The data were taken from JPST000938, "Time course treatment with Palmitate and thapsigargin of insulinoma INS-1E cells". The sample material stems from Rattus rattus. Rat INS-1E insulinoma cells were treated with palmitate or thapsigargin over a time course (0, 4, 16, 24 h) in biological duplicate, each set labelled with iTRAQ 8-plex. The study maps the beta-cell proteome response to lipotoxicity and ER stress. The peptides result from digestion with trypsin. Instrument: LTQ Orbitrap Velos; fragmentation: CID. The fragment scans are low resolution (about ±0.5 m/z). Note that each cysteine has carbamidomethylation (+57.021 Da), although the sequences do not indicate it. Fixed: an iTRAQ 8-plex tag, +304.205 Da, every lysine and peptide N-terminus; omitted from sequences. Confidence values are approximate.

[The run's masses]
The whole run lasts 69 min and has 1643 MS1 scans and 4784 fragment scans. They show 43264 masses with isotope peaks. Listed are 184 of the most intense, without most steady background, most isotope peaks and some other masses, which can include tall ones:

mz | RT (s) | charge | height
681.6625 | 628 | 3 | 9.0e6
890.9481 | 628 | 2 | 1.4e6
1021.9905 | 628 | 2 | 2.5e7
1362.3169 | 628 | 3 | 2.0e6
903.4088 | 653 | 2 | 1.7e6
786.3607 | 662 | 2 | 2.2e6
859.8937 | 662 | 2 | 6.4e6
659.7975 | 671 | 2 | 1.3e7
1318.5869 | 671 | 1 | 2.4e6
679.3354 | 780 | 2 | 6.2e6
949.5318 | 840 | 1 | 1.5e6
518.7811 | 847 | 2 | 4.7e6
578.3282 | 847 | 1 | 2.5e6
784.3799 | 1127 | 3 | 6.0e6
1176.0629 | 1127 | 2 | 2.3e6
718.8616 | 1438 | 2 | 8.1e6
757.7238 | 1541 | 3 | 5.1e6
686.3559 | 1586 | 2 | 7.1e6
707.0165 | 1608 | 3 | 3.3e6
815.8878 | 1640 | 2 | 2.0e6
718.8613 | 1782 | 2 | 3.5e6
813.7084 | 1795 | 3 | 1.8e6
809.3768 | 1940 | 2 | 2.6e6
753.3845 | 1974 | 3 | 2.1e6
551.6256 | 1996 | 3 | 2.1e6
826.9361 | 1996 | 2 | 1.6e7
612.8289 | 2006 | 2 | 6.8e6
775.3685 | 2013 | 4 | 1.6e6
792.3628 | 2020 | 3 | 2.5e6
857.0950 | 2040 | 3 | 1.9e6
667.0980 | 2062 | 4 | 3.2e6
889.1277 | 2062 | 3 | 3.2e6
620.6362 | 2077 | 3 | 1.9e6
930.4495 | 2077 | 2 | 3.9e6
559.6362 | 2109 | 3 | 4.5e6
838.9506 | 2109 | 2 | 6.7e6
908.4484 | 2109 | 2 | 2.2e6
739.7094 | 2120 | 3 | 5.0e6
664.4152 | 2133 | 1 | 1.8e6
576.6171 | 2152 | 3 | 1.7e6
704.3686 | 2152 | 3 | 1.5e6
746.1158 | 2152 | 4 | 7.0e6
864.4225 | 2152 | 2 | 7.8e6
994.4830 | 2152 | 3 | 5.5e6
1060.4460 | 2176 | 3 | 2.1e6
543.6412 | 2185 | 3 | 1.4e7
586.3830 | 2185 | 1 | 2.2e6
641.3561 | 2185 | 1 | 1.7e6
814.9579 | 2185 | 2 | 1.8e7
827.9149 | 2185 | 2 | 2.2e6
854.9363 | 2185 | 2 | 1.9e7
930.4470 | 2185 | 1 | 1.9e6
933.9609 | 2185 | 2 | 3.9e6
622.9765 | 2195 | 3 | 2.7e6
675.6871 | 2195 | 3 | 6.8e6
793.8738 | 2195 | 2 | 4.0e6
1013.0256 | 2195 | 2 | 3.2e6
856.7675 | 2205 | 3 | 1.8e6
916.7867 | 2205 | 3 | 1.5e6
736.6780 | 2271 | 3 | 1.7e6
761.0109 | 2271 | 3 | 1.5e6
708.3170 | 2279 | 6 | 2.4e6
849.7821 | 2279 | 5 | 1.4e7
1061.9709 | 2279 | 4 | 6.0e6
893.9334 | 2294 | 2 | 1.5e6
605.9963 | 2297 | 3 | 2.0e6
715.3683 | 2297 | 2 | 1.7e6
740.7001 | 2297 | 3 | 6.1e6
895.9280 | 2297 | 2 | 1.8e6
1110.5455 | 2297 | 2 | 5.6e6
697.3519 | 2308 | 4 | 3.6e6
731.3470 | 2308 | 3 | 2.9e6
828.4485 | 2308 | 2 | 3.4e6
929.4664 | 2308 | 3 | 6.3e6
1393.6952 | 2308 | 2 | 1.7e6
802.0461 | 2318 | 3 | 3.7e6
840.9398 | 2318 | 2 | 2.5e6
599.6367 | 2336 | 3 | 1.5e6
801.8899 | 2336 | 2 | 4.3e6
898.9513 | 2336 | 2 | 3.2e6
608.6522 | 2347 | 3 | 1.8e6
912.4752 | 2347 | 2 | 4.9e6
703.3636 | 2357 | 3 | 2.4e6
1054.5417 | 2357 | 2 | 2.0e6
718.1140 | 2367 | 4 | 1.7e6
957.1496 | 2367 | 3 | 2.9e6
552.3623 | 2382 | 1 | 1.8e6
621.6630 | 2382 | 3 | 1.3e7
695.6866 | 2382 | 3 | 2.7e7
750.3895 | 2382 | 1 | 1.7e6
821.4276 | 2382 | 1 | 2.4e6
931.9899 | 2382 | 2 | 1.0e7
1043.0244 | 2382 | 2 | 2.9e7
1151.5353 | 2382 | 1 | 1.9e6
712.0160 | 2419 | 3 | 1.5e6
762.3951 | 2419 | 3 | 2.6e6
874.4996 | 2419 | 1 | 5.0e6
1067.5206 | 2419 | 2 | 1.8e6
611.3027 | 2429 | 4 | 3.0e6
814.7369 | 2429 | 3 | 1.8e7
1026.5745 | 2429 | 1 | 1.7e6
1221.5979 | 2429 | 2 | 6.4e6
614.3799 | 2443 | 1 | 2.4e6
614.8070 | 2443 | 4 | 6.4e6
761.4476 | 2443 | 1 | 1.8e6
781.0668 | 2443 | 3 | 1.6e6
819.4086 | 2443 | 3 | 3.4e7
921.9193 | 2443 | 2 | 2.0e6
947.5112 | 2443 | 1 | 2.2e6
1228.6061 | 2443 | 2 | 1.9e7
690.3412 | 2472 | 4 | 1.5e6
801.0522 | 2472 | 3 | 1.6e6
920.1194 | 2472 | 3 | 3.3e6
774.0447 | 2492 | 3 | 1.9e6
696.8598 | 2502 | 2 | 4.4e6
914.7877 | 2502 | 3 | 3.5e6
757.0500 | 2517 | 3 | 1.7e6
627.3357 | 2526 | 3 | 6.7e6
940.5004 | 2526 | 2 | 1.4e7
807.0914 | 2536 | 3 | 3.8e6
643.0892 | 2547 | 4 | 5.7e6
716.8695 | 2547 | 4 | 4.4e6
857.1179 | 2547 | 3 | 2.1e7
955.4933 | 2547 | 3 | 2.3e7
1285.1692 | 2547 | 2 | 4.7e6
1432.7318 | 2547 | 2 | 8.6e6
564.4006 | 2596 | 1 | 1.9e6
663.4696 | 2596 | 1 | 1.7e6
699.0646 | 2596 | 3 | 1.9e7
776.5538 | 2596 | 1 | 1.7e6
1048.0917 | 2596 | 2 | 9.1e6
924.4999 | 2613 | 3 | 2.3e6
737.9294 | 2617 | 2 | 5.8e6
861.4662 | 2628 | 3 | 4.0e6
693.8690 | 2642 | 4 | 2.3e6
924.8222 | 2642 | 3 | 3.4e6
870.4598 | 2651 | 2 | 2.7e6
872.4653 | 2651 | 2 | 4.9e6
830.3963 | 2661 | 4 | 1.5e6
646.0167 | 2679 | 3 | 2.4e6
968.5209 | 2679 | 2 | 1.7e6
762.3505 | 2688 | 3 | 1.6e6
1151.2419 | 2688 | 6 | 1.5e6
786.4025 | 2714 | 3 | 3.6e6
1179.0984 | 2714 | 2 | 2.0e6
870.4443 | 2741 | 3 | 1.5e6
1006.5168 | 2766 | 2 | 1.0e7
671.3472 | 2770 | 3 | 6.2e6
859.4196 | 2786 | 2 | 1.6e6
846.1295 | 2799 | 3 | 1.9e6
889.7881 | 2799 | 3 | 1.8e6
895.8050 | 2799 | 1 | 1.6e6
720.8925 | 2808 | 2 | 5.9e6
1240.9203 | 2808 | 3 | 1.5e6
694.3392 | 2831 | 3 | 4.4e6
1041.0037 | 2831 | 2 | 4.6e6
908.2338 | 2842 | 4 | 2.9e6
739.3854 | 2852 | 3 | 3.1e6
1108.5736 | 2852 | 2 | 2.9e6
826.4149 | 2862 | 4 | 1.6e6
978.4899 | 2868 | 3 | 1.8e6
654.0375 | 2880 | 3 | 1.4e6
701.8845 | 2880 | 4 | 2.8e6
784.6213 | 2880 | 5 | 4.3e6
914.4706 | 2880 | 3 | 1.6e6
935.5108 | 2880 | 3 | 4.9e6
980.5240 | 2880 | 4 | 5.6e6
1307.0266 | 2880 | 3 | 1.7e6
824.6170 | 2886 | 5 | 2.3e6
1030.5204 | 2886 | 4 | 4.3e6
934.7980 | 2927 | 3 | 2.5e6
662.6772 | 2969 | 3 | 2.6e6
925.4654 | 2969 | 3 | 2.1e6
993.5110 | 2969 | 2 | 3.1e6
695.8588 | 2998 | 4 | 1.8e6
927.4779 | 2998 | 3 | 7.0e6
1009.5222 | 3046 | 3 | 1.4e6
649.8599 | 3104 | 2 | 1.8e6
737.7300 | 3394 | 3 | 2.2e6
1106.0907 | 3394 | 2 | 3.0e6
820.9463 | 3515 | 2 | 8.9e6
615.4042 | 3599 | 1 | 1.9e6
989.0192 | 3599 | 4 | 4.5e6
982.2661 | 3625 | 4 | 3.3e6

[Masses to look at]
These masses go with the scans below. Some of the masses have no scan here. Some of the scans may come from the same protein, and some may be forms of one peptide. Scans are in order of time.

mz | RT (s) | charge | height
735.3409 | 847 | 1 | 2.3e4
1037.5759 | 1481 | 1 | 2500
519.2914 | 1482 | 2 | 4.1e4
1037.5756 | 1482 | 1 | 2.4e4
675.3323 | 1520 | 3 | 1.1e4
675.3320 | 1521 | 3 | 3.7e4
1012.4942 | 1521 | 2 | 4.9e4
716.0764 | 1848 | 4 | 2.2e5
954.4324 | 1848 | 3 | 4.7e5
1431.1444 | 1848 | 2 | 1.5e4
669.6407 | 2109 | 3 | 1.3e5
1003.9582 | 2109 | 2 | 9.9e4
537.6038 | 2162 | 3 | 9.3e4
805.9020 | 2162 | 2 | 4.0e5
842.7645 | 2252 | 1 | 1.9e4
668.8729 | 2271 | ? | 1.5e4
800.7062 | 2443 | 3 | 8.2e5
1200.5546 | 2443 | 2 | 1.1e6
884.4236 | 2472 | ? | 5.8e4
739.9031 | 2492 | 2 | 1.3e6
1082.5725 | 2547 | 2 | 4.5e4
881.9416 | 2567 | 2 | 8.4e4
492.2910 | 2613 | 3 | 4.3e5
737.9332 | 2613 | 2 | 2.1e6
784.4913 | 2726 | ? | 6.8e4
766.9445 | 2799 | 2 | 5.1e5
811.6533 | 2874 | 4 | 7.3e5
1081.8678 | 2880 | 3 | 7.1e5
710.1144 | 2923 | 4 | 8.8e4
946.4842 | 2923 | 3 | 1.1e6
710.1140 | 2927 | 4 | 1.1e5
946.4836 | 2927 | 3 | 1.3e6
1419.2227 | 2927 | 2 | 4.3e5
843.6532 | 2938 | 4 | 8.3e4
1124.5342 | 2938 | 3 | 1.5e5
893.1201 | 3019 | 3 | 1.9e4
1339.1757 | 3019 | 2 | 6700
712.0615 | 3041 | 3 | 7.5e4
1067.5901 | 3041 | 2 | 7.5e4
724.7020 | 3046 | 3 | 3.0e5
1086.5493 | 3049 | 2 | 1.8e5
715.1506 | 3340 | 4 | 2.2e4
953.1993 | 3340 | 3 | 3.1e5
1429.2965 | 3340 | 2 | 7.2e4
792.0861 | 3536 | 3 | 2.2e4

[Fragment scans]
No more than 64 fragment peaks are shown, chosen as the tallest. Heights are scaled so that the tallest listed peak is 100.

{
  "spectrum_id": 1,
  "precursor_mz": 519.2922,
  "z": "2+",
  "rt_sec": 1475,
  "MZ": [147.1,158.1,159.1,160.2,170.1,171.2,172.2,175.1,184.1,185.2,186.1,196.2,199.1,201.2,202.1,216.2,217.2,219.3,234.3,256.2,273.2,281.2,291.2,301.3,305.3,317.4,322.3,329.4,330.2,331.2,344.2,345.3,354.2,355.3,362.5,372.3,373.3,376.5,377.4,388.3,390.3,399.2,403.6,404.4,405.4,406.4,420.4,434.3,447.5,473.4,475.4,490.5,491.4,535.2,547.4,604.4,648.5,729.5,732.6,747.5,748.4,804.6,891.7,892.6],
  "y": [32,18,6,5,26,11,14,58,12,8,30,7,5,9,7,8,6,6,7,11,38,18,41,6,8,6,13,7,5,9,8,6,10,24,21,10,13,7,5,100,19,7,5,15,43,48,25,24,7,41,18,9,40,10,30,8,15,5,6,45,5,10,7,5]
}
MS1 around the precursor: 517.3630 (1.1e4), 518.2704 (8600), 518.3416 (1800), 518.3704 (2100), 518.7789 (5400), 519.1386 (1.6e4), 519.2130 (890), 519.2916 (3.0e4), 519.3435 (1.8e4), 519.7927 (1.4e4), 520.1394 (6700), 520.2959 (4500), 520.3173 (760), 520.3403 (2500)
Identified fragments:
- 147.1: y1
- 216.2: y2-18
- 234.3: y2
- 273.2: y3-18
- 291.2: y3
- 372.3: y4-18
- 373.3: y4-17
- 390.3: y4
- 406.4: a1
- 434.3: b1
- 491.4: y5
- 547.4: b2
- 604.4: y6
- 648.5: b3
- 729.5: b4-18
- 747.5: b4
- 748.4: b4 iso1
- 804.6: b5
- 891.7: b6
- 892.6: b6 iso1
Peptide: ELTVGSQ (near certain, 98%)
From: Nuclear pore complex protein Nup98-Nup96 (Nup98, P49793, Rattus norvegicus)

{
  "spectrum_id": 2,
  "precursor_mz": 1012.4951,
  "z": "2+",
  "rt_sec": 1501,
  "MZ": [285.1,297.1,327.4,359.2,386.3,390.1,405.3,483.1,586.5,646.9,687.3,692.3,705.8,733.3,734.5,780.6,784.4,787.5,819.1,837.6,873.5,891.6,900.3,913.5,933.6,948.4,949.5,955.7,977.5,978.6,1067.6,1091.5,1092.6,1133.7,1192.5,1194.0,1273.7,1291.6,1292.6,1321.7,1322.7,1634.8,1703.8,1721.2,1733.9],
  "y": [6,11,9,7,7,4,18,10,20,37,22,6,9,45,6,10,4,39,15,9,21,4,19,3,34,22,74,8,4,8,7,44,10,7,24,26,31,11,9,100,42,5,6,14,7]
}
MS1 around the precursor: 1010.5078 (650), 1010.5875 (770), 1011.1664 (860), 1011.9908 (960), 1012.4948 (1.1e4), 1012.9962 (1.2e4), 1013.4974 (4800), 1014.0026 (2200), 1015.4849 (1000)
Identified fragments:
- 390.1: y3
- 733.3: b5
- 734.5: b5 iso1
- 873.5: b7-18
- 891.6: b7
- 933.6: y8
- 978.6: b8
- 1091.5: b9
- 1092.6: b9 iso1
- 1133.7: y10
- 1192.5: b10
- 1291.6: y12
- 1292.6: y12 iso1
- 1321.7: b11
- 1322.7: b11 iso1
- 1634.8: b14
Peptide: GQGSVSASITEGQQNEQ (very likely, 90%)
From: Protein SEC13 homolog (Sec13, Q5XFW8, Rattus norvegicus)

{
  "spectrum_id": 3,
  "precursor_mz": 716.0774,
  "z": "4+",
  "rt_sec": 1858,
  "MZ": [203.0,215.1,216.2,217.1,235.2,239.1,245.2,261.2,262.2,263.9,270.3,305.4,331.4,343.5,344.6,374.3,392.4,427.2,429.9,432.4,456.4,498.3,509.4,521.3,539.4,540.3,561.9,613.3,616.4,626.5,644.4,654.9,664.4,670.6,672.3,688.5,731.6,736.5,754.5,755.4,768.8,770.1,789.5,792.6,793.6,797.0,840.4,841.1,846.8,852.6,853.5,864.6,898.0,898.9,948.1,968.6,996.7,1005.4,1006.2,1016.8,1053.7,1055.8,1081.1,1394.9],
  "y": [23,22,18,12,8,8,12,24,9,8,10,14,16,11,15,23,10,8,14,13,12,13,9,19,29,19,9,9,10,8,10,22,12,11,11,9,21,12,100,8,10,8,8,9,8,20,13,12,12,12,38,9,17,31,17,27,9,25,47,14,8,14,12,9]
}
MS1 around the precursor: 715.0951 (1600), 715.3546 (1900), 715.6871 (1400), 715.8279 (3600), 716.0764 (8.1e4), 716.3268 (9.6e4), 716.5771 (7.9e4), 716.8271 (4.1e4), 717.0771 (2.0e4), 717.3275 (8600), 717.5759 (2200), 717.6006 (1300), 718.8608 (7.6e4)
Identified fragments:
- 331.4: y2
- 392.4: b1
- 521.3: b2-18
- 539.4: b2
- 626.5: b3
- 736.5: b4-18
- 754.5: b4
- 755.4: b4 iso1
- 797.0: y13^2
- 840.4: y14^2
- 853.5: b5
- 898.0: y15^2
- 968.6: b6
Peptide: SM[Oxidation]SQVDVDSGIENM[Oxidation]EVDENDRR (near certain, 99%)
From: Ubiquitin conjugation factor E4 (Ube4b, A0A8I6GAW9, Rattus norvegicus)

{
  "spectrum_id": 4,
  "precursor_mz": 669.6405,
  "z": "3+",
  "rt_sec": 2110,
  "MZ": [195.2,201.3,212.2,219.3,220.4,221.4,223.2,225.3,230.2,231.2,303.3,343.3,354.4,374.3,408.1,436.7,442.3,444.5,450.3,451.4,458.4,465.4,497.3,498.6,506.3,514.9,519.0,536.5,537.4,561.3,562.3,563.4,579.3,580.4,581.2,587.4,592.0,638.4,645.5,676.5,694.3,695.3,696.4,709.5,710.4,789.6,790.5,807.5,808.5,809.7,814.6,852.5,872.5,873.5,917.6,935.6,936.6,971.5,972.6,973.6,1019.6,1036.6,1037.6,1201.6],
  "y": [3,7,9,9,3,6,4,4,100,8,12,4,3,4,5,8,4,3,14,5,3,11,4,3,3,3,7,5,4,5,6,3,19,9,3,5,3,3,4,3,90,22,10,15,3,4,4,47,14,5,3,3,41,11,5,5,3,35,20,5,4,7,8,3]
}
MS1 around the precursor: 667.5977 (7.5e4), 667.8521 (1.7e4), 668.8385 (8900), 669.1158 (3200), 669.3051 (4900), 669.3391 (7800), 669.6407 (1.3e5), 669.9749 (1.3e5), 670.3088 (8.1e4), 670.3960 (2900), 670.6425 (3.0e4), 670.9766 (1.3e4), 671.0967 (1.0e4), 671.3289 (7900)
Identified fragments:
- 303.3: y2
- 450.3: y3
- 451.4: y3 iso1
- 465.4: b1
- 519.0: y8^2
- 561.3: y4-18
- 579.3: y4
- 694.3: y5
- 695.3: y5 iso1
- 709.5: b3
- 710.4: b3 iso1
- 807.5: y6
- 808.5: y6 iso1
- 872.5: b4
- 873.5: b4 iso1
- 935.6: y7
- 936.6: y7 iso1
- 971.5: b5
- 972.6: b5 iso1
- 1019.6: y8-17
- 1036.6: y8
Peptide: CDEYVTQLDEM[Oxidation]QR (near certain, 99%)
From: BICD cargo adaptor 1 (Bicd1, A0A8I5ZKI9, Rattus norvegicus)

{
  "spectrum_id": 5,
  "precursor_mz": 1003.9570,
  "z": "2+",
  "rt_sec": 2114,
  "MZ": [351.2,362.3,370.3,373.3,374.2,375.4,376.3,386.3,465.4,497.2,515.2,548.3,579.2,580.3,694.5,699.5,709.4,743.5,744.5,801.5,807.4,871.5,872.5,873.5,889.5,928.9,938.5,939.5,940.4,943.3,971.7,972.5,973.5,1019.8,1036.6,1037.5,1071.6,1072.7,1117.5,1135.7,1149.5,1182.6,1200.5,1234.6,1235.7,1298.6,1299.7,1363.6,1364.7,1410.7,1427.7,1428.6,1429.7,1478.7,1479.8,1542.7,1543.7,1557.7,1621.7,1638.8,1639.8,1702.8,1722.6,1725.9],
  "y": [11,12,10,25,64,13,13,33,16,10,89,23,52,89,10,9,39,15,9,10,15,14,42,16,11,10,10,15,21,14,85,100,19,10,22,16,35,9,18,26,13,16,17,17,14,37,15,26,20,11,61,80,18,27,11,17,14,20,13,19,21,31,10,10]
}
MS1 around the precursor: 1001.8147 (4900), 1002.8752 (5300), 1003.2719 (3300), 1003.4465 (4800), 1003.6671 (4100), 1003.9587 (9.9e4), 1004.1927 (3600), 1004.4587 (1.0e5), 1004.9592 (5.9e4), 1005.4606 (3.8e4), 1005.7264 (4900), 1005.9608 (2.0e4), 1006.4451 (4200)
Same neutral mass as scan 4, in a different charge state and at about the same time. The peaks in common include that scan's b1, b3, b4, b5, y4, y5, y6 and y8.
Identified fragments:
- 465.4: b1
- 579.2: y4
- 580.3: b2
- 694.5: y5
- 709.4: b3
- 807.4: y6
- 872.5: b4
- 873.5: b4 iso1
- 971.7: b5
- 1036.6: y8
- 1037.5: y8 iso1
- 1117.5: y9-18
- 1135.7: y9
- 1182.6: b7-18
- 1200.5: b7
- 1298.6: y10
- 1299.7: y10 iso1
- 1410.7: b9-18 or y11-17
- 1427.7: y11
- 1428.6: b9
- 1429.7: b9 iso1
- 1542.7: y12
- 1543.7: y12 iso1
- 1557.7: b10
Peptide: CDEYVTQLDEM[Oxidation]QR (near certain, 99%)
From: BICD cargo adaptor 1 (Bicd1, A0A8I5ZKI9, Rattus norvegicus)

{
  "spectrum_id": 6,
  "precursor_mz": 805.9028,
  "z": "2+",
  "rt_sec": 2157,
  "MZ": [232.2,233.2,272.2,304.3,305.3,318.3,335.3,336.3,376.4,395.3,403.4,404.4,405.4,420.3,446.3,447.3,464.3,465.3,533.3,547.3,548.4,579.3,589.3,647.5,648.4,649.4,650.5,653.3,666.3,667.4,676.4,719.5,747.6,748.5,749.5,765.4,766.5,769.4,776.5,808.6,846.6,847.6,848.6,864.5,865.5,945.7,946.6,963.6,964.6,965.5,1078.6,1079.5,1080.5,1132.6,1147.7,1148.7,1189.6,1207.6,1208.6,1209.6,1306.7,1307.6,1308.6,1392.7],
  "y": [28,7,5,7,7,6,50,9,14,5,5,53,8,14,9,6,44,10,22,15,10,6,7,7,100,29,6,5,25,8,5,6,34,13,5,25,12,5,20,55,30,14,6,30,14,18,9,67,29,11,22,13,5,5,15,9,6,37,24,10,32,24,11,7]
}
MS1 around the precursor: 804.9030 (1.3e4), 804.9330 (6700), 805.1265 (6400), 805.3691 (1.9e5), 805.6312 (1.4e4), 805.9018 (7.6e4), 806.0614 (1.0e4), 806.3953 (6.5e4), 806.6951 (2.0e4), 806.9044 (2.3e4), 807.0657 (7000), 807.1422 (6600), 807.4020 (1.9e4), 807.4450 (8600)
Identified fragments:
- 318.3: y2-17
- 335.3: y2
- 376.4: a1
- 404.4: b1
- 405.4: b1 iso1
- 446.3: y3-18
- 464.3: y3
- 465.3: y3 iso1
- 533.3: b2
- 579.3: y4
- 648.4: b3
- 649.4: b3 iso1
- 666.3: y5
- 667.4: y5 iso1
- 719.5: a4
- 747.6: b4
- 748.5: b4 iso1
- 765.4: y6
- 766.5: y6 iso1
- 846.6: b5
- 847.6: b5 iso1
- 864.5: y7
- 865.5: y7 iso1
- 945.7: b6
- 946.6: b6 iso1
- 963.6: y8
- 964.6: y8 iso1
- 1078.6: y9
- 1079.5: y9 iso1
- 1147.7: b8
- 1148.7: b8 iso1
- 1189.6: y10-18
- 1207.6: y10
- 1208.6: y10 iso1
Peptide: VEDVVVSDECR (near certain, 99%)
From: Glucosamine 6-phosphate N-acetyltransferase (Gnpnat1, A6KDZ8, Rattus norvegicus)

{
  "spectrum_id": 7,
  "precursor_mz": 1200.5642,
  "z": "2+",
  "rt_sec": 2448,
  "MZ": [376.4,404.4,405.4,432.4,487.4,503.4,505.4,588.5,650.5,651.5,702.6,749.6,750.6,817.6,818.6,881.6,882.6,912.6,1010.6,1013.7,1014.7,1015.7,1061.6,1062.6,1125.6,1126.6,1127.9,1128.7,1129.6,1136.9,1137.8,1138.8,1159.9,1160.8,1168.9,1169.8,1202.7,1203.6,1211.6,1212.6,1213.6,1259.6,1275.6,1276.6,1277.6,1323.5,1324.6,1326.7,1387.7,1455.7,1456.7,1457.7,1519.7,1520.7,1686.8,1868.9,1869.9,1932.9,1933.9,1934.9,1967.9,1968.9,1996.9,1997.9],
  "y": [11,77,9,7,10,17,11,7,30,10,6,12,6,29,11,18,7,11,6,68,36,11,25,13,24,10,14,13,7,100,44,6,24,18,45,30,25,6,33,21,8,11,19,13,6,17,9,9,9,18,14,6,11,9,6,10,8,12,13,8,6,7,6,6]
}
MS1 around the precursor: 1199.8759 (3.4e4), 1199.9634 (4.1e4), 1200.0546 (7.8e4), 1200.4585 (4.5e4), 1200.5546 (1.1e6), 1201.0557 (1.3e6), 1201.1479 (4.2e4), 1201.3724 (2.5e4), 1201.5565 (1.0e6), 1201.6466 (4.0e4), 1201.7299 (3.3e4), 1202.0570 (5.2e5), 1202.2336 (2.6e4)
Identified fragments:
- 376.4: a1
- 404.4: b1
- 405.4: b1 iso1
- 432.4: y4
- 487.4: b2-18
- 503.4: y5
- 505.4: b2
- 650.5: y6
- 651.5: y6 iso1
- 749.6: y7
- 750.6: y7 iso1
- 881.6: b5
- 882.6: b5 iso1
- 912.6: y8
- 1010.6: b6
- 1013.7: y9
- 1014.7: y9 iso1
- 1125.6: b7
- 1126.6: b7 iso1
- 1128.7: y10
- 1129.6: y10 iso1
- 1275.6: y11
- 1276.6: y11 iso1
- 1387.7: b9
- 1519.7: y13
- 1520.7: y13 iso1
- 1968.9: b14
- 1996.9: y17
- 1997.9: y17 iso1
Peptide: VTM[Oxidation]NDEDM[Oxidation]DTYVFAVGTR (very likely, 90%)
From: PAT complex subunit CCDC47 (Ccdc47, Q5U2X6, Rattus norvegicus)

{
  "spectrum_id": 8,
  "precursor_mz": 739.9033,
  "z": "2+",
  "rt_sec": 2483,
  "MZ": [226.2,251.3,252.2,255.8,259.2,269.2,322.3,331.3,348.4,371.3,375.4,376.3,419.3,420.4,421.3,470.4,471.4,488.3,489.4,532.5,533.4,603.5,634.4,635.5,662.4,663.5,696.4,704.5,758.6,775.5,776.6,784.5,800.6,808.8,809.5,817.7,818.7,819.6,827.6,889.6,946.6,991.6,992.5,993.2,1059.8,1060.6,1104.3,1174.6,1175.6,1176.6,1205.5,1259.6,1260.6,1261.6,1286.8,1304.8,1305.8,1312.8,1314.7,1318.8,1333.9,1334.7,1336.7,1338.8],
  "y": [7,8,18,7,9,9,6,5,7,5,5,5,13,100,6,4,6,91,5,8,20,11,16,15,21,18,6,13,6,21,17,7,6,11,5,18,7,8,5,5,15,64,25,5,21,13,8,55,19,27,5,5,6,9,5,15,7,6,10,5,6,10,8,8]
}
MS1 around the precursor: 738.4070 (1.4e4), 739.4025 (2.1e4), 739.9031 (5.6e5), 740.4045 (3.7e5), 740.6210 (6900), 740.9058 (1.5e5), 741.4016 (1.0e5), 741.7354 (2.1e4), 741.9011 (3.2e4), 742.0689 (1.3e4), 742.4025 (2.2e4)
Identified fragments:
- 375.4: y3
- 420.4: b1
- 421.3: b1 iso1
- 470.4: y4-18
- 471.4: y4-17
- 488.3: y4
- 489.4: y4 iso1
- 533.4: b2
- 603.5: y5
- 634.4: a3
- 662.4: b3
- 704.5: y6
- 775.5: b4
- 800.6: y7-17
- 817.7: y7
- 818.7: y7 iso1
- 946.6: y8
- 991.6: b6
- 992.5: b6 iso1
- 1059.8: y9
- 1060.6: y9 iso1
- 1286.8: b9-18
- 1304.8: b9
- 1305.8: b9 iso1
Peptide: DLELTDLAER (near certain, 99%)
From: Neurofascin (Nfasc, P97685, Rattus norvegicus)

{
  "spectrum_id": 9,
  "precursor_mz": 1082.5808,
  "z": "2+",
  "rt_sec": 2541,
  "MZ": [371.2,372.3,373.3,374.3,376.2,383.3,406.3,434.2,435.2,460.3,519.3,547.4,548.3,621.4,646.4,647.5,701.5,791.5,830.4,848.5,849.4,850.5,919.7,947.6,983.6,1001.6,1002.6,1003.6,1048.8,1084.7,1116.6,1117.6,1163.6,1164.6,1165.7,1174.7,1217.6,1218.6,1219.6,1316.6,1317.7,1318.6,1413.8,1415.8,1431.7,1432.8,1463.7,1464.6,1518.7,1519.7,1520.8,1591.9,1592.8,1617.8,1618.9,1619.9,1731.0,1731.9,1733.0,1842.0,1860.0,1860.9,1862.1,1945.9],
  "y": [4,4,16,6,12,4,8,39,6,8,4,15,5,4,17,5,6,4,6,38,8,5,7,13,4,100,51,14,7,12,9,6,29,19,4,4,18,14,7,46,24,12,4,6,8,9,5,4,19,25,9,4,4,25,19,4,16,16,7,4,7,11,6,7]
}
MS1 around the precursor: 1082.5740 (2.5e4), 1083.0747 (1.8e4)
Identified fragments:
- 373.3: y3
- 406.3: a1
- 434.2: b1
- 435.2: b1 iso1
- 460.3: y4
- 519.3: a2
- 547.4: b2
- 548.3: b2 iso1
- 646.4: b3
- 647.5: b3 iso1
- 701.5: y6
- 848.5: b5
- 849.4: b5 iso1
- 919.7: a6
- 947.6: b6
- 983.6: y9-18
- 1001.6: y9
- 1002.6: y9 iso1
- 1048.8: b7
- 1116.6: y10
- 1117.6: y10 iso1
- 1163.6: b8
- 1164.6: b8 iso1
- 1217.6: y11
- 1218.6: y11 iso1
- 1316.6: y12
- 1317.7: y12 iso1
- 1413.8: y13-18
- 1431.7: y13
- 1432.8: y13 iso1
- 1463.7: b11
- 1464.6: b11 iso1
- 1518.7: y14
- 1591.9: b12
- 1617.8: y15
- 1618.9: y15 iso1
- 1731.0: y16
- 1731.9: y16 iso1
Peptide: EIVSDVTDGNEQLSVVR (very likely, 90%)
From: Echinoderm microtubule-associated protein-like 3 (Eml3, D4A4R1, Rattus norvegicus)

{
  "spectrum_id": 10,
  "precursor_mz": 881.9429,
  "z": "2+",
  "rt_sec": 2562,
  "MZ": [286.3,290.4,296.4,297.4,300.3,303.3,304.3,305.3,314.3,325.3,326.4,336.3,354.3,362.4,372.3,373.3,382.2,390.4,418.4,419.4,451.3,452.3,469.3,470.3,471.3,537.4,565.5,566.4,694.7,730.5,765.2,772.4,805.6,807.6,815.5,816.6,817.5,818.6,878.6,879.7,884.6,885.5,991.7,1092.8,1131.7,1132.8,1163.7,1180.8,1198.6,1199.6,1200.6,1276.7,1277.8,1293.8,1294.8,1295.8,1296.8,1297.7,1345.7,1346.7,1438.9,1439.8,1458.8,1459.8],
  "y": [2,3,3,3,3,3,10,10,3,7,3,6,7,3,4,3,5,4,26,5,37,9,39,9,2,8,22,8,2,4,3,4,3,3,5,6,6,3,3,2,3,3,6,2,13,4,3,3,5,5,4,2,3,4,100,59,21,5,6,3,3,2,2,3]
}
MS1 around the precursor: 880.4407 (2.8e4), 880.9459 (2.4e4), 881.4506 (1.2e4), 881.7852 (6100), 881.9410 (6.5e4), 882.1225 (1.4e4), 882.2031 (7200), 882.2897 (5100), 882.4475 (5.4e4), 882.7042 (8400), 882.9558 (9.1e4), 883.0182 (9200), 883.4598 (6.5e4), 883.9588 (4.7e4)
Identified fragments:
- 336.3: y6^2
- 354.3: y3-18
- 372.3: y3
- 390.4: a1
- 418.4: b1
- 419.4: b1 iso1
- 451.3: y4-18
- 452.3: y4-18 iso1
- 469.3: y4
- 470.3: y4 iso1
- 537.4: a2
- 565.5: b2
- 566.4: b2 iso1
- 772.4: y7
- 878.6: b5
- 879.7: b5 iso1
- 885.5: y8
- 991.7: b6
- 1092.8: b7
- 1198.6: y11
- 1199.6: y11 iso1
- 1276.7: b9-18
- 1294.8: b9
- 1295.8: b9 iso1
- 1345.7: y12
- 1346.7: y12 iso1
Peptide: LFPTDITSDPHTD (near certain, 99%)
From: Putative GTP-binding protein 6 (Gtpbp6, A0A8I5ZU18, Rattus norvegicus)

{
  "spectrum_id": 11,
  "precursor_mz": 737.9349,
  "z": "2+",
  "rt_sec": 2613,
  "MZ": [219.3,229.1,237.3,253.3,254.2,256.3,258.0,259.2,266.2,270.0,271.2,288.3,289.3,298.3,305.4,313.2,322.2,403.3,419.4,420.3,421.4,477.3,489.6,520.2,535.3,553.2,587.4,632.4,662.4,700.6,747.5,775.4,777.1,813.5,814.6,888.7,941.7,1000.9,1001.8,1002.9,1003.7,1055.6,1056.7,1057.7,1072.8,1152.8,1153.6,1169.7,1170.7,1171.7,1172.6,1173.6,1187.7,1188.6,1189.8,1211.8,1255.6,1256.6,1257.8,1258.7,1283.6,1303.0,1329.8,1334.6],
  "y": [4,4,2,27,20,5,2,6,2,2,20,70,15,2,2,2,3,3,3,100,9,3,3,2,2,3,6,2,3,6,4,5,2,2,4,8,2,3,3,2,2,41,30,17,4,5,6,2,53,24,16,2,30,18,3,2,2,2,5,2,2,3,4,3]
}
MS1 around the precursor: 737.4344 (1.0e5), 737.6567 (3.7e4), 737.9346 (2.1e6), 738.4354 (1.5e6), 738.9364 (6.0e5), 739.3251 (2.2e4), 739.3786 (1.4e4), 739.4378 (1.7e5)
Identified fragments:
- 271.2: y2-17
- 288.3: y2
- 403.3: y3
- 420.3: b1
- 421.4: b1 iso1
- 477.3: b2
- 587.4: y5
- 662.4: b4
- 700.6: y6
- 747.5: a5
- 775.4: b5
- 813.5: y7
- 888.7: b6
- 1001.8: b7
- 1002.9: b7 iso1
- 1055.6: y10
- 1056.7: y10 iso1
- 1072.8: b8
- 1169.7: b9-18
- 1170.7: b9-17
- 1171.7: b9-17 iso1
- 1187.7: b9
- 1188.6: b9 iso1
Peptide: N[Deamidated]GGQILIADLR (very likely, 90%)
From: Protein SEC13 homolog (Sec13, Q5XFW8, Rattus norvegicus)

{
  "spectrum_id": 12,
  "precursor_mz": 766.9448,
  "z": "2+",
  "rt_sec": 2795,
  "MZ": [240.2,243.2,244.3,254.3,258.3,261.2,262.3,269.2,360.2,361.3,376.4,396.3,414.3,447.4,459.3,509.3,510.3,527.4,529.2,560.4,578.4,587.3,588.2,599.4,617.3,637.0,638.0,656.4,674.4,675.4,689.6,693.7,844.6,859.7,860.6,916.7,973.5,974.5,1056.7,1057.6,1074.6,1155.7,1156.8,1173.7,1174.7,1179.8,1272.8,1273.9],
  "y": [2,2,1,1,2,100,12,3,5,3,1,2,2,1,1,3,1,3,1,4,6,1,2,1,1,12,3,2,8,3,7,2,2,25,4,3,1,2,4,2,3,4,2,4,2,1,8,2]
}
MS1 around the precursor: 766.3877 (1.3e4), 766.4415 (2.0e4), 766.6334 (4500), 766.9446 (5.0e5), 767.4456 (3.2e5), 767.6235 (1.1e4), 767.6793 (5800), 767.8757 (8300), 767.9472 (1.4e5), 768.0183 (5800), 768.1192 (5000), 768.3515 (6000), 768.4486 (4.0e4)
Identified fragments:
- 243.2: y2-18
- 261.2: y2
- 360.2: y3
- 459.3: y4
- 599.4: y6-18
- 656.4: y7-18
- 674.4: y7
- 675.4: y7 iso1
- 689.6: b4
- 844.6: y9
- 859.7: b6
- 860.6: b6 iso1
- 916.7: b7
- 1056.7: b9-18
- 1074.6: b9
- 1155.7: b10-18
- 1156.8: b10-18 iso1
- 1173.7: b10
- 1174.7: b10 iso1
- 1272.8: b11
- 1273.9: b11 iso1
Peptide: AALEAVGGTVVLE (near certain, 99%)
From: Large ribosomal subunit protein bL12m (Mrpl12, D3ZXF9, Rattus norvegicus)

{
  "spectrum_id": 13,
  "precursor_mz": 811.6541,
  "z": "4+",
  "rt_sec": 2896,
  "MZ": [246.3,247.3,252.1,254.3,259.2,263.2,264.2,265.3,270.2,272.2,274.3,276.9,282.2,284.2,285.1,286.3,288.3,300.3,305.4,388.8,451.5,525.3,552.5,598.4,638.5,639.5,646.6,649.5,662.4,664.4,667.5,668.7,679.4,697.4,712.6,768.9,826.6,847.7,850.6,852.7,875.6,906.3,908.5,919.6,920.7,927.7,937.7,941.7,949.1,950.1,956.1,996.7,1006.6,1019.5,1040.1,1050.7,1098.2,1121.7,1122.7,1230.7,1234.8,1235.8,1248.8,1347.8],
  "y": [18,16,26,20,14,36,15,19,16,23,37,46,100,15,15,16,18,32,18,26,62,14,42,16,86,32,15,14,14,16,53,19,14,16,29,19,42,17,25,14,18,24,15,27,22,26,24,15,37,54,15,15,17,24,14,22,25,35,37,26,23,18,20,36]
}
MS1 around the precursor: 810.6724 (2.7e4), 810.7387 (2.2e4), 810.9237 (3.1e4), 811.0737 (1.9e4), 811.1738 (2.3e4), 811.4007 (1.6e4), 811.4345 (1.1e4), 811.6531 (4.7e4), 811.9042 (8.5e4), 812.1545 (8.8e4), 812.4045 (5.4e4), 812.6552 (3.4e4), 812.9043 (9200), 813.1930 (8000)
Identified fragments:
- 276.9: y2^2
- 451.5: y1
- 525.3: b2
- 552.5: y2
- 638.5: b3
- 639.5: b3 iso1
- 649.5: y3-18
- 667.5: y3
- 850.6: b5
- 919.6: b6-18
- 949.1: y14^2
- 996.7: y15-18^2
- 1050.7: b7
- 1121.7: b8
- 1234.8: b9
- 1235.8: b9 iso1
- 1347.8: b10
Peptide: YGLPDSLAILSEMGEVTEGM[Dioxidation]M[Oxidation]DTK (toss-up, 45%); else YGLPDSLAILSEM[Oxidation]GEVTEGM[Dioxidation]MDTK (long shot, 20%); else YGLPDSLAILSEM[Oxidation]GEVTEGMM[Dioxidation]DTK (long shot, 20%)
From: PAT complex subunit CCDC47 (Ccdc47, Q5U2X6, Rattus norvegicus)

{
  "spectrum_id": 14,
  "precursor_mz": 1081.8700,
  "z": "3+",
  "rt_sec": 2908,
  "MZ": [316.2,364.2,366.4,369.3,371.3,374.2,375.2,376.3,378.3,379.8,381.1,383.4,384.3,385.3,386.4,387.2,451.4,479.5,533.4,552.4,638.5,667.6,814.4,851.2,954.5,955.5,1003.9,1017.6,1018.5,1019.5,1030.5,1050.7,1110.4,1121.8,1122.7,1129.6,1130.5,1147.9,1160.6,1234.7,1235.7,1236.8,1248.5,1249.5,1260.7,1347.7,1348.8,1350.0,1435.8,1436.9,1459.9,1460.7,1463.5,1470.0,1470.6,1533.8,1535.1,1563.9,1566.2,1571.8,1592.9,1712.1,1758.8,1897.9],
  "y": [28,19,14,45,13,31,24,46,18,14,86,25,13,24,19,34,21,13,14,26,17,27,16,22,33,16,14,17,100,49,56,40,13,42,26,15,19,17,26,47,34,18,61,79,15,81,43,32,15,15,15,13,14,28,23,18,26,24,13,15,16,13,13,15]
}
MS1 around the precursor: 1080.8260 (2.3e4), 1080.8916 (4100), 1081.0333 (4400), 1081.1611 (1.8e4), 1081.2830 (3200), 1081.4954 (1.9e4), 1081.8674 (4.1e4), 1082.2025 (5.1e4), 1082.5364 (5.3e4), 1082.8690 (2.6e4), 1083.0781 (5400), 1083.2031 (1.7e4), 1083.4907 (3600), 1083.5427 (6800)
Identified fragments:
- 451.4: y1
- 552.4: y2
- 638.5: b3
- 667.6: y3
- 1018.5: y6
- 1019.5: y6 iso1
- 1050.7: b7
- 1121.8: b8
- 1122.7: b8 iso1
- 1129.6: y7-18
- 1130.5: y7-17
- 1234.7: b9
- 1235.7: b9 iso1
- 1248.5: y8
- 1347.7: y9
- 1348.8: y9 iso1
- 1533.8: y11
- 1563.9: b12
Peptide: YGLPDSLAILSEM[Oxidation]GEVTEGMM[Dioxidation]DTK (toss-up, 45%); else YGLPDSLAILSEM[Oxidation]GEVTEGM[Dioxidation]MDTK (toss-up, 40%)
From: PAT complex subunit CCDC47 (Ccdc47, Q5U2X6, Rattus norvegicus)

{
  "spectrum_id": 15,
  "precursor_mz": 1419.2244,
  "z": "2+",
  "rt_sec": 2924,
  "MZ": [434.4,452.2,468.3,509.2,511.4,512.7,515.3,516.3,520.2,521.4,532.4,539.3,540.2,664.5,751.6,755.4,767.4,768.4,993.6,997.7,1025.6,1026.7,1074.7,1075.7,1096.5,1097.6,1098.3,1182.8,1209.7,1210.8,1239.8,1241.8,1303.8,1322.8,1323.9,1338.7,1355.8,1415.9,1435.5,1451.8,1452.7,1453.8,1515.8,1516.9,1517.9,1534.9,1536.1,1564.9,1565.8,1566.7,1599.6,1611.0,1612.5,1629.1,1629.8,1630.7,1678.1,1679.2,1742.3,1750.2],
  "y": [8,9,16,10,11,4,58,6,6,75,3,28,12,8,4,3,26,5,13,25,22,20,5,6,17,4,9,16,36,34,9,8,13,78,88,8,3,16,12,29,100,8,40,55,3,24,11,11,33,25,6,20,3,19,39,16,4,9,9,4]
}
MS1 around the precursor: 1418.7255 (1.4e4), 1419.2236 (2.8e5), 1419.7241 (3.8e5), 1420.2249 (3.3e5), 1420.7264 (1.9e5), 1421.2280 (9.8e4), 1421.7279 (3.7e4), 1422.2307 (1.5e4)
Identified fragments:
- 452.2: b1
- 511.4: a2
- 521.4: b2-18
- 532.4: y4
- 539.3: b2
- 540.2: b2 iso1
- 767.4: b4
- 768.4: b4 iso1
- 997.7: a6
- 1025.6: b6
- 1074.7: y9
- 1096.5: b7
- 1097.6: b7 iso1
- 1209.7: b8
- 1210.8: b8 iso1
- 1303.8: y11
- 1322.8: b9
- 1515.8: y13
- 1516.9: b11-18
- 1517.9: b11-18 iso1
- 1534.9: b11
Peptide: FSLDEEAILPDQTVCSPVPM[Oxidation]LR (very likely, 90%)
From: 5'-3' exoribonuclease (Xrn2, A6K799, Rattus norvegicus)

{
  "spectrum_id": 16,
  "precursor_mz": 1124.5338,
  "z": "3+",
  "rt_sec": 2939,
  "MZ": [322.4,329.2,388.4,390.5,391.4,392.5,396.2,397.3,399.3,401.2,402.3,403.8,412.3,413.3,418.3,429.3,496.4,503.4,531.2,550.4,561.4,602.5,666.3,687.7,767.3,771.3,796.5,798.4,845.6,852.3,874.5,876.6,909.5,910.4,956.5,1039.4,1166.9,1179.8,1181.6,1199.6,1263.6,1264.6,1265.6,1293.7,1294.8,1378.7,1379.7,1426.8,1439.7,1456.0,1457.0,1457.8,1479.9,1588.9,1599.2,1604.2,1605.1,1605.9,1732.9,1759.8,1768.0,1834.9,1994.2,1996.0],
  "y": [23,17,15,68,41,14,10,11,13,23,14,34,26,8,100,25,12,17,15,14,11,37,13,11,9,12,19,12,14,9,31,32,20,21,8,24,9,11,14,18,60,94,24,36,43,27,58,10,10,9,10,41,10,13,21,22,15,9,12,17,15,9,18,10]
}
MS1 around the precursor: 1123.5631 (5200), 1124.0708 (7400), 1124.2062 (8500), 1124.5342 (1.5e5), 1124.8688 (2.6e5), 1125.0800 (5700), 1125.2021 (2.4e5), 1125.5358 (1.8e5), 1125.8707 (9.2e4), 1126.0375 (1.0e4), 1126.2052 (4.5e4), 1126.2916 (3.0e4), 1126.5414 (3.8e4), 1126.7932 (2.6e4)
Identified fragments:
- 390.5: a1
- 418.3: b1
- 503.4: a2
- 602.5: a3
- 666.3: y5
- 687.7: b4
- 845.6: b6
- 852.3: y7
- 909.5: y8
- 1263.6: y11
- 1293.7: b10
- 1378.7: y12
- 1457.0: b11
- 1599.2: b26^2
- 1994.2: b15
Peptide: LLVGASDGYLYM[Oxidation]YNLDPQEGGECALM[Oxidation]R (near certain, 99%)
From: WD repeat domain phosphoinositide-interacting protein 2 (Wipi2, Q6AY57, Rattus norvegicus)

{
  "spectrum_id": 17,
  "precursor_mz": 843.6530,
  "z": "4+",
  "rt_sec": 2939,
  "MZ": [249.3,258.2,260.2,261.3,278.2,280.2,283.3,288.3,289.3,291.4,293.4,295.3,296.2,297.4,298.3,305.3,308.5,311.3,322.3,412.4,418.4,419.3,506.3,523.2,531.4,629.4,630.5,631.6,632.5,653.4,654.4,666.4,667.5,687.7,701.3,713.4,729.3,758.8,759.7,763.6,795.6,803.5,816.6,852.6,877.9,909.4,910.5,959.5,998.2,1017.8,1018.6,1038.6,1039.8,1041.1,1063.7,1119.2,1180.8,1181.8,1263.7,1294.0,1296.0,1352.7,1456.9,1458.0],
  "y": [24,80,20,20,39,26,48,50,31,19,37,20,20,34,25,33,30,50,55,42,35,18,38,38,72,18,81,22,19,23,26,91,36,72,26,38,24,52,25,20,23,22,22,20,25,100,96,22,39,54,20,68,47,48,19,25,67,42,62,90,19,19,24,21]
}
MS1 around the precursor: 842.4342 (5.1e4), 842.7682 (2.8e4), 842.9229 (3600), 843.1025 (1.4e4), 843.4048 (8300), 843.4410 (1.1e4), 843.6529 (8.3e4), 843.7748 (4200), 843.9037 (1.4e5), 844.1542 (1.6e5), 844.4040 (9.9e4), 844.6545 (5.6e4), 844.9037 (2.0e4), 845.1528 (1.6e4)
Same neutral mass as scan 16, in a different charge state and at about the same time. Recurring here: scan 16's b1, b4, b10, b11, y5, y7, y8 and y11.
Identified fragments:
- 322.3: y2
- 418.4: b1
- 506.3: y4
- 531.4: b2
- 630.5: b3
- 631.6: b3 iso1
- 666.4: y5
- 667.5: y5 iso1
- 687.7: b4
- 729.3: b11^2
- 758.8: b5
- 759.7: b5 iso1
- 795.6: y6
- 803.5: y14^2
- 852.6: y7
- 909.4: y8
- 1017.8: b8
- 1018.6: b8 iso1
- 1038.6: y9
- 1039.8: y9 iso1
- 1180.8: b9
- 1181.8: b9 iso1
- 1263.7: y11
- 1294.0: b10
- 1456.9: b11
- 1458.0: b11 iso1
Peptide: LLVGASDGYLYM[Oxidation]YNLDPQEGGECALM[Oxidation]R (near certain, 99%)
From: WD repeat domain phosphoinositide-interacting protein 2 (Wipi2, Q6AY57, Rattus norvegicus)

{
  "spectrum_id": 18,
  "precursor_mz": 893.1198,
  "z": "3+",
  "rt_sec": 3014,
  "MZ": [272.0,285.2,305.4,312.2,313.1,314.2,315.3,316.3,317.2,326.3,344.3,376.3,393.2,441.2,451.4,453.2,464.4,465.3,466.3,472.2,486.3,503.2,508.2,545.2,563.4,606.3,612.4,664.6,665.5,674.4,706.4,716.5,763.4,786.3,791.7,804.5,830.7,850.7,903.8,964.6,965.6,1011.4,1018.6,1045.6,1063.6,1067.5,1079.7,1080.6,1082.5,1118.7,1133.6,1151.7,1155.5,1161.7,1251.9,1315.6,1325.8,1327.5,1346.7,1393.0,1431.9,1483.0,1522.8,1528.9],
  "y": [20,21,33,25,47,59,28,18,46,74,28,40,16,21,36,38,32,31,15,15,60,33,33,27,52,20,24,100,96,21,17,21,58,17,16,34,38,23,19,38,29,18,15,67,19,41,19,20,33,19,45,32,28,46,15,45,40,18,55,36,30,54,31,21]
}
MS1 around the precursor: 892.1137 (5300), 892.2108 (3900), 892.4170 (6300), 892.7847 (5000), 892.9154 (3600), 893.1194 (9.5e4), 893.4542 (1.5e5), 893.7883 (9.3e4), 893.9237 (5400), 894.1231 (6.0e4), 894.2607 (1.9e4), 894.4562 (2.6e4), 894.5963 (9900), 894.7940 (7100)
Identified fragments:
- 376.3: b1
- 393.2: y2
- 464.4: y3
- 563.4: y4
- 664.6: y5
- 763.4: y6
- 830.7: b5
- 850.7: y7
- 964.6: y8
- 965.6: y8 iso1
- 1079.7: y9
- 1151.7: y20^2
- 1315.6: b9
- 1522.8: y13
Peptide: APEIDPVECLVADNSVTVAW[Dioxidation]R (very likely, 85%)
From: Fibronectin type III and SPRY domain containing 1-like (Fsd1l, A0A0G2JZ60, Rattus norvegicus)

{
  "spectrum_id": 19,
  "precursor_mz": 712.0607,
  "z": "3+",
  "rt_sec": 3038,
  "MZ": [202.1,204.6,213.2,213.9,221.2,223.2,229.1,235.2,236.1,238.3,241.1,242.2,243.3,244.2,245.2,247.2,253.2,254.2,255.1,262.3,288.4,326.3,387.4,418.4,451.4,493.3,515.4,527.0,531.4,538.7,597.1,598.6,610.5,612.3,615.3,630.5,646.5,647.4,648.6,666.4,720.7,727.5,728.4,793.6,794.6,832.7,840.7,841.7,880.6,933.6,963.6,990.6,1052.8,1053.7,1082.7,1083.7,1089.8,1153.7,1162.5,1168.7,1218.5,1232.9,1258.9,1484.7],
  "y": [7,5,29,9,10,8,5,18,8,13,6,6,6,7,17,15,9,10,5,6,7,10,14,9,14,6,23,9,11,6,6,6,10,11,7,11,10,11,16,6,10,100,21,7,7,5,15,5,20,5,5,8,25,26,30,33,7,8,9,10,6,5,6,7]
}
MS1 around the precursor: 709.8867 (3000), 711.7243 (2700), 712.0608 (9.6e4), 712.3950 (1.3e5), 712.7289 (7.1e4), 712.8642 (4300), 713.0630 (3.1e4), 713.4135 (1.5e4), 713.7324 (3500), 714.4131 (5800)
Identified fragments:
- 288.4: y2
- 387.4: y3
- 418.4: b1
- 515.4: y4
- 527.0: y9^2
- 531.4: b2
- 630.5: y5
- 646.5: b3
- 727.5: y6
- 728.4: y6 iso1
- 793.6: b4
- 840.7: y7
- 841.7: y7 iso1
- 880.6: b5
- 963.6: b6-18
- 1052.8: y9
- 1082.7: b7
- 1153.7: y10
Peptide: ILDFSTTPDLPDQVLR (near certain, 99%)
From: Rap guanine nucleotide exchange factor 2 (Rapgef2, F1M386, Rattus norvegicus)

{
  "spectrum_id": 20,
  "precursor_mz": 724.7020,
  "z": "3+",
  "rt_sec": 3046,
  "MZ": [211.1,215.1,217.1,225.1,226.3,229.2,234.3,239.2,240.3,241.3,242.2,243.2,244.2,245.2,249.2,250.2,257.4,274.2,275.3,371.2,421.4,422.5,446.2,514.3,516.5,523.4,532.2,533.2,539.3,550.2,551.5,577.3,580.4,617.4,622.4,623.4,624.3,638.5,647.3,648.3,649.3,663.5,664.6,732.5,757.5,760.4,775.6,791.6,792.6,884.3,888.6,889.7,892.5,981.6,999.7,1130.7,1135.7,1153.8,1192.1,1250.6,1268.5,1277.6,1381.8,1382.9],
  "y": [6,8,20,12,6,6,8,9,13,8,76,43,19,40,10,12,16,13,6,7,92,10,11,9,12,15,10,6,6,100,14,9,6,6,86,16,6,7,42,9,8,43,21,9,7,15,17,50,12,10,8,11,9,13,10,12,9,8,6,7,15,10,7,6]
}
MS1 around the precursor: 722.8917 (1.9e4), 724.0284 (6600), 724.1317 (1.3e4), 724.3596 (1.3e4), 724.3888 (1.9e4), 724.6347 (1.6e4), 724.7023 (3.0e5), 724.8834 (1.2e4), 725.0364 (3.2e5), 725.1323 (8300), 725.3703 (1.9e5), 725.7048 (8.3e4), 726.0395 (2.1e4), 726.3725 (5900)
Identified fragments:
- 211.1: y3^2
- 274.2: y2
- 421.4: y3
- 422.5: y3 iso1
- 523.4: b1
- 550.2: y4
- 577.3: b7^2
- 622.4: b2
- 623.4: b2 iso1
- 663.5: y5
- 664.6: y5 iso1
- 791.6: y6
- 792.6: y6 iso1
- 981.6: b5
- 999.7: b14^2
- 1153.8: b7
- 1250.6: b8-18
- 1268.5: b8
- 1381.8: b9
- 1382.9: b9 iso1
Peptide: W[Dioxidation]VPFDGDDIQLEFVR (very likely, 90%)
From: Dolichyl-diphosphooligosaccharide--protein glycosyltransferase 48 kDa subunit (Ddost, Q641Y0, Rattus norvegicus)

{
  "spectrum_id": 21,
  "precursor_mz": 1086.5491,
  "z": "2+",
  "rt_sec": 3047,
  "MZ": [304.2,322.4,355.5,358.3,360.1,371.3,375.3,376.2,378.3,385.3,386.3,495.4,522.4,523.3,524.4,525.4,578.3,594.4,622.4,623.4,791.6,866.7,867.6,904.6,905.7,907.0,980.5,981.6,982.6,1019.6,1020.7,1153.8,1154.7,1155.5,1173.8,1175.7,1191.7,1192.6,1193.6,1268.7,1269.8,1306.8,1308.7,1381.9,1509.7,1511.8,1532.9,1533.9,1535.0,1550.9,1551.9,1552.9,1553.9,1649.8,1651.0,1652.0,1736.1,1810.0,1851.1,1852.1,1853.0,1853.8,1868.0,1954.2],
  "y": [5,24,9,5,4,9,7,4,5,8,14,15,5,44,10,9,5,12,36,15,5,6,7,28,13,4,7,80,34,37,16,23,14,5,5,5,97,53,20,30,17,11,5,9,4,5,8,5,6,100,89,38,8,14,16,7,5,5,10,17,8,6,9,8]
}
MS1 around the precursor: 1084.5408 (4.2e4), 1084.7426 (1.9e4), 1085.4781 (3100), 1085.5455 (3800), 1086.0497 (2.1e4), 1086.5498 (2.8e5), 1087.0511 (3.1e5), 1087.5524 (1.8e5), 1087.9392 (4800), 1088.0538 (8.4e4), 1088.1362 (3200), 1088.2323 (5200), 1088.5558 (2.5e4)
Same neutral mass as scan 20, at another charge and at about the same time. The peaks in common include scan 20's b1, b2, b5, b7, b8, b9 and y6.
Identified fragments:
- 495.4: a1
- 523.3: b1
- 524.4: b1 iso1
- 594.4: a2
- 622.4: b2
- 623.4: b2 iso1
- 791.6: y6
- 866.7: b4
- 904.6: y7
- 905.7: y7 iso1
- 981.6: b5
- 982.6: b5 iso1
- 1019.6: y8
- 1020.7: y8 iso1
- 1153.8: b7
- 1154.7: b7 iso1
- 1173.8: y10-18
- 1191.7: y10
- 1192.6: y10 iso1
- 1268.7: b8
- 1269.8: b8 iso1
- 1306.8: y11
- 1381.9: b9
- 1509.7: b10
- 1532.9: y13-18
- 1550.9: y13
- 1551.9: y13 iso1
- 1649.8: y14
- 1651.0: y14 iso1
Peptide: W[Dioxidation]VPFDGDDIQLEFVR (very likely, 90%)
From: Dolichyl-diphosphooligosaccharide--protein glycosyltransferase 48 kDa subunit (Ddost, Q641Y0, Rattus norvegicus)

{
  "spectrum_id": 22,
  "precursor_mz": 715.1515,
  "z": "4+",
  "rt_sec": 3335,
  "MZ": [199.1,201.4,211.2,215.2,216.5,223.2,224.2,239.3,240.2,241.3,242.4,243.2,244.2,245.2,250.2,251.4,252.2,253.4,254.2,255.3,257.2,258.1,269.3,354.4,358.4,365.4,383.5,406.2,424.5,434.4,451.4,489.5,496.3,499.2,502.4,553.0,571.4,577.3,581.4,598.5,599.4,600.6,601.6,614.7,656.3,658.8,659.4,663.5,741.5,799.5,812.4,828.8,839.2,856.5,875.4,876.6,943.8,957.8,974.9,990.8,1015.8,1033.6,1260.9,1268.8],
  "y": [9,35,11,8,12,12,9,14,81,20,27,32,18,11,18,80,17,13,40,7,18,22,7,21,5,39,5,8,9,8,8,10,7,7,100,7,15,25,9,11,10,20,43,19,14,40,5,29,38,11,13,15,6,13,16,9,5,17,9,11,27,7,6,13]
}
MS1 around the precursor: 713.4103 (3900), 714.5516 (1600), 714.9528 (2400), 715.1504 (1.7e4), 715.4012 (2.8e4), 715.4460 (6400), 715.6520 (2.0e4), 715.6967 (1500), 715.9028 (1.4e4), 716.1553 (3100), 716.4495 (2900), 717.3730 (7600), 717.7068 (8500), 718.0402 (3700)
Identified fragments:
- 201.4: y3^2
- 358.4: y7^2
- 383.5: y3-18
- 406.2: b1
- 502.4: y4
- 601.6: y5
- 658.8: y6
- 663.5: b4
- 828.8: y8 or b14-18^2
- 875.4: b6
- 876.6: b6 iso1
- 943.8: y9
- 1015.8: b17^2
Peptide: TVASPDVTVEAAVEQIDIGGVTLLR (very likely, 90%)
From: Bifunctional purine biosynthesis protein ATIC (Atic, O35567, Rattus norvegicus)

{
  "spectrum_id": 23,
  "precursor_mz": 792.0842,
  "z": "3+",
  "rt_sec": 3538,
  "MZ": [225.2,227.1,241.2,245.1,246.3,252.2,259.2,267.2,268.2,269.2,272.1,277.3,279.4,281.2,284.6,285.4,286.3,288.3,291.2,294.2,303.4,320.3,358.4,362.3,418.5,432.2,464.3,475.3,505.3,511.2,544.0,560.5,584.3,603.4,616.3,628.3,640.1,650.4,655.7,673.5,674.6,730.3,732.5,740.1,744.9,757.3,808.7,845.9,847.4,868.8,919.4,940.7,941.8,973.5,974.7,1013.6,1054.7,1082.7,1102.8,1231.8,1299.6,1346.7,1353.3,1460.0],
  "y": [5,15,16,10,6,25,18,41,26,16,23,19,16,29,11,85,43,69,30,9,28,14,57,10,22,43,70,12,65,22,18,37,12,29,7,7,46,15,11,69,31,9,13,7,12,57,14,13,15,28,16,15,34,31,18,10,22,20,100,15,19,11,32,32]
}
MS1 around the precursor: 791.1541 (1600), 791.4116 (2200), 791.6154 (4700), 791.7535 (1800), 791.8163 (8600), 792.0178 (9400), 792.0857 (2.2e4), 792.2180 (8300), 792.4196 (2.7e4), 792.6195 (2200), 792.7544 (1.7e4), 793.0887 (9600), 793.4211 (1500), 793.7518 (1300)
Identified fragments:
- 303.4: y2
- 418.5: b1
- 475.3: b2
- 511.2: y12^3
- 616.3: y9^2
- 757.3: b5
- 973.5: y7 or b7
- 1054.7: b8-18
- 1102.8: y8
- 1231.8: y9
Peptide: LGPGQSEVAEELCQRLQR (long shot, 25%)
From: Myomegalin (Pde4dip, Q9WUJ3, Rattus norvegicus), if the peptide is right

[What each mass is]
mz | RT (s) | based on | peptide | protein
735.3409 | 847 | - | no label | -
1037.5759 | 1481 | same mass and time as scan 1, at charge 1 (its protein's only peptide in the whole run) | ELTVGSQ | Nup98 (rests on one peptide)
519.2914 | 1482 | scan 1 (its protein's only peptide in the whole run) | ELTVGSQ | Nup98 (rests on one peptide)
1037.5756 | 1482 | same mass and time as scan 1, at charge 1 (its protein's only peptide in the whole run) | ELTVGSQ | Nup98 (rests on one peptide)
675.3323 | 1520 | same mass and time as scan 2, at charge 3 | GQGSVSASITEGQQNEQ | Sec13
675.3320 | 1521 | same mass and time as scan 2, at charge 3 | GQGSVSASITEGQQNEQ | Sec13
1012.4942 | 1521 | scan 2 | GQGSVSASITEGQQNEQ | Sec13
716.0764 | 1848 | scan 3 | SM[Oxidation]SQVDVDSGIENM[Oxidation]EVDENDRR | Ube4b
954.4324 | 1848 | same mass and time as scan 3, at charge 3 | SM[Oxidation]SQVDVDSGIENM[Oxidation]EVDENDRR | Ube4b
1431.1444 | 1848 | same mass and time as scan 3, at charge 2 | SM[Oxidation]SQVDVDSGIENM[Oxidation]EVDENDRR | Ube4b
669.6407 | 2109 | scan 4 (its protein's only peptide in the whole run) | CDEYVTQLDEM[Oxidation]QR | Bicd1 (rests on one peptide)
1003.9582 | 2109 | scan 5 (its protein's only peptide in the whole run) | CDEYVTQLDEM[Oxidation]QR | Bicd1 (rests on one peptide)
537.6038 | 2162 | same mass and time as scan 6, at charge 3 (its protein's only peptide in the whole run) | VEDVVVSDECR | Gnpnat1 (rests on one peptide)
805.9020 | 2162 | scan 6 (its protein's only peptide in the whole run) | VEDVVVSDECR | Gnpnat1 (rests on one peptide)
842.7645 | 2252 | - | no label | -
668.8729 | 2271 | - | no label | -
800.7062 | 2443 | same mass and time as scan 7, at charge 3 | VTM[Oxidation]NDEDM[Oxidation]DTYVFAVGTR | Ccdc47
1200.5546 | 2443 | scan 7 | VTM[Oxidation]NDEDM[Oxidation]DTYVFAVGTR | Ccdc47
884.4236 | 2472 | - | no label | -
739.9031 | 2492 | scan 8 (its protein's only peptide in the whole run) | DLELTDLAER | Nfasc (rests on one peptide)
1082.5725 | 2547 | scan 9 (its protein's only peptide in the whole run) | EIVSDVTDGNEQLSVVR | Eml3 (rests on one peptide)
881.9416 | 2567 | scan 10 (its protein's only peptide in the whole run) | LFPTDITSDPHTD | Gtpbp6 (rests on one peptide)
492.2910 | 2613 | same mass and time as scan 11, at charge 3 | N[Deamidated]GGQILIADLR | Sec13
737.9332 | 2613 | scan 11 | N[Deamidated]GGQILIADLR | Sec13
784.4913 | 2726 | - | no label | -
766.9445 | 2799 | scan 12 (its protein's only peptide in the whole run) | AALEAVGGTVVLE | Mrpl12 (rests on one peptide)
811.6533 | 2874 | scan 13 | YGLPDSLAILSEMGEVTEGM[Dioxidation]M[Oxidation]DTK (site uncertain) | Ccdc47
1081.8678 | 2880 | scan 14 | YGLPDSLAILSEM[Oxidation]GEVTEGMM[Dioxidation]DTK (site uncertain) | Ccdc47
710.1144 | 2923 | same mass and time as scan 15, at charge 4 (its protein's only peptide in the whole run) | FSLDEEAILPDQTVCSPVPM[Oxidation]LR | Xrn2 (rests on one peptide)
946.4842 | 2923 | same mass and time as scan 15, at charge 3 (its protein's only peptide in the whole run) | FSLDEEAILPDQTVCSPVPM[Oxidation]LR | Xrn2 (rests on one peptide)
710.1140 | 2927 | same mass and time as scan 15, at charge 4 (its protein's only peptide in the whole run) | FSLDEEAILPDQTVCSPVPM[Oxidation]LR | Xrn2 (rests on one peptide)
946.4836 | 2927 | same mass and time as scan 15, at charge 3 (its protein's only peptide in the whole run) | FSLDEEAILPDQTVCSPVPM[Oxidation]LR | Xrn2 (rests on one peptide)
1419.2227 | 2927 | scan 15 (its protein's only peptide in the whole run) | FSLDEEAILPDQTVCSPVPM[Oxidation]LR | Xrn2 (rests on one peptide)
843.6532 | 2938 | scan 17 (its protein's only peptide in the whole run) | LLVGASDGYLYM[Oxidation]YNLDPQEGGECALM[Oxidation]R | Wipi2 (rests on one peptide)
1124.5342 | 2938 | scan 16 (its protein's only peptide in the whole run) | LLVGASDGYLYM[Oxidation]YNLDPQEGGECALM[Oxidation]R | Wipi2 (rests on one peptide)
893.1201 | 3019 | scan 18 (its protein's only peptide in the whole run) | APEIDPVECLVADNSVTVAW[Dioxidation]R | Fsd1l (rests on one peptide)
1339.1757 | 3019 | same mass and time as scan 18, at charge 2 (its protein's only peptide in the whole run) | APEIDPVECLVADNSVTVAW[Dioxidation]R | Fsd1l (rests on one peptide)
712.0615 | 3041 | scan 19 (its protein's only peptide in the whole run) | ILDFSTTPDLPDQVLR | Rapgef2 (rests on one peptide)
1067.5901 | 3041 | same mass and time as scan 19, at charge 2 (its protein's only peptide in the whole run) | ILDFSTTPDLPDQVLR | Rapgef2 (rests on one peptide)
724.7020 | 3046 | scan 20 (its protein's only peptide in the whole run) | W[Dioxidation]VPFDGDDIQLEFVR | Ddost (rests on one peptide)
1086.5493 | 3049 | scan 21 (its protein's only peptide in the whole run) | W[Dioxidation]VPFDGDDIQLEFVR | Ddost (rests on one peptide)
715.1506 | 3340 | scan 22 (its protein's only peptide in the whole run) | TVASPDVTVEAAVEQIDIGGVTLLR | Atic (rests on one peptide)
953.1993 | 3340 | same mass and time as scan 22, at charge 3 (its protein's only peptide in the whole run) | TVASPDVTVEAAVEQIDIGGVTLLR | Atic (rests on one peptide)
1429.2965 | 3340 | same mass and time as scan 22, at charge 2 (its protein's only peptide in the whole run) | TVASPDVTVEAAVEQIDIGGVTLLR | Atic (rests on one peptide)
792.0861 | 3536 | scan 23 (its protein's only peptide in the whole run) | LGPGQSEVAEELCQRLQR (only a guess) | Pde4dip, if the peptide is right (rests on one peptide)

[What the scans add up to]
- Scans 2 and 11: 2 peptides of Protein SEC13 homolog (Sec13, Q5XFW8, Rattus norvegicus). These scans cover residues 44-54 and 306-322 of its 322 residues.
- Scans 7, 13 and 14: 2 peptides of PAT complex subunit CCDC47 (Ccdc47, Q5U2X6, Rattus norvegicus). These scans cover residues 249-266 and 293-316 of its 483 residues.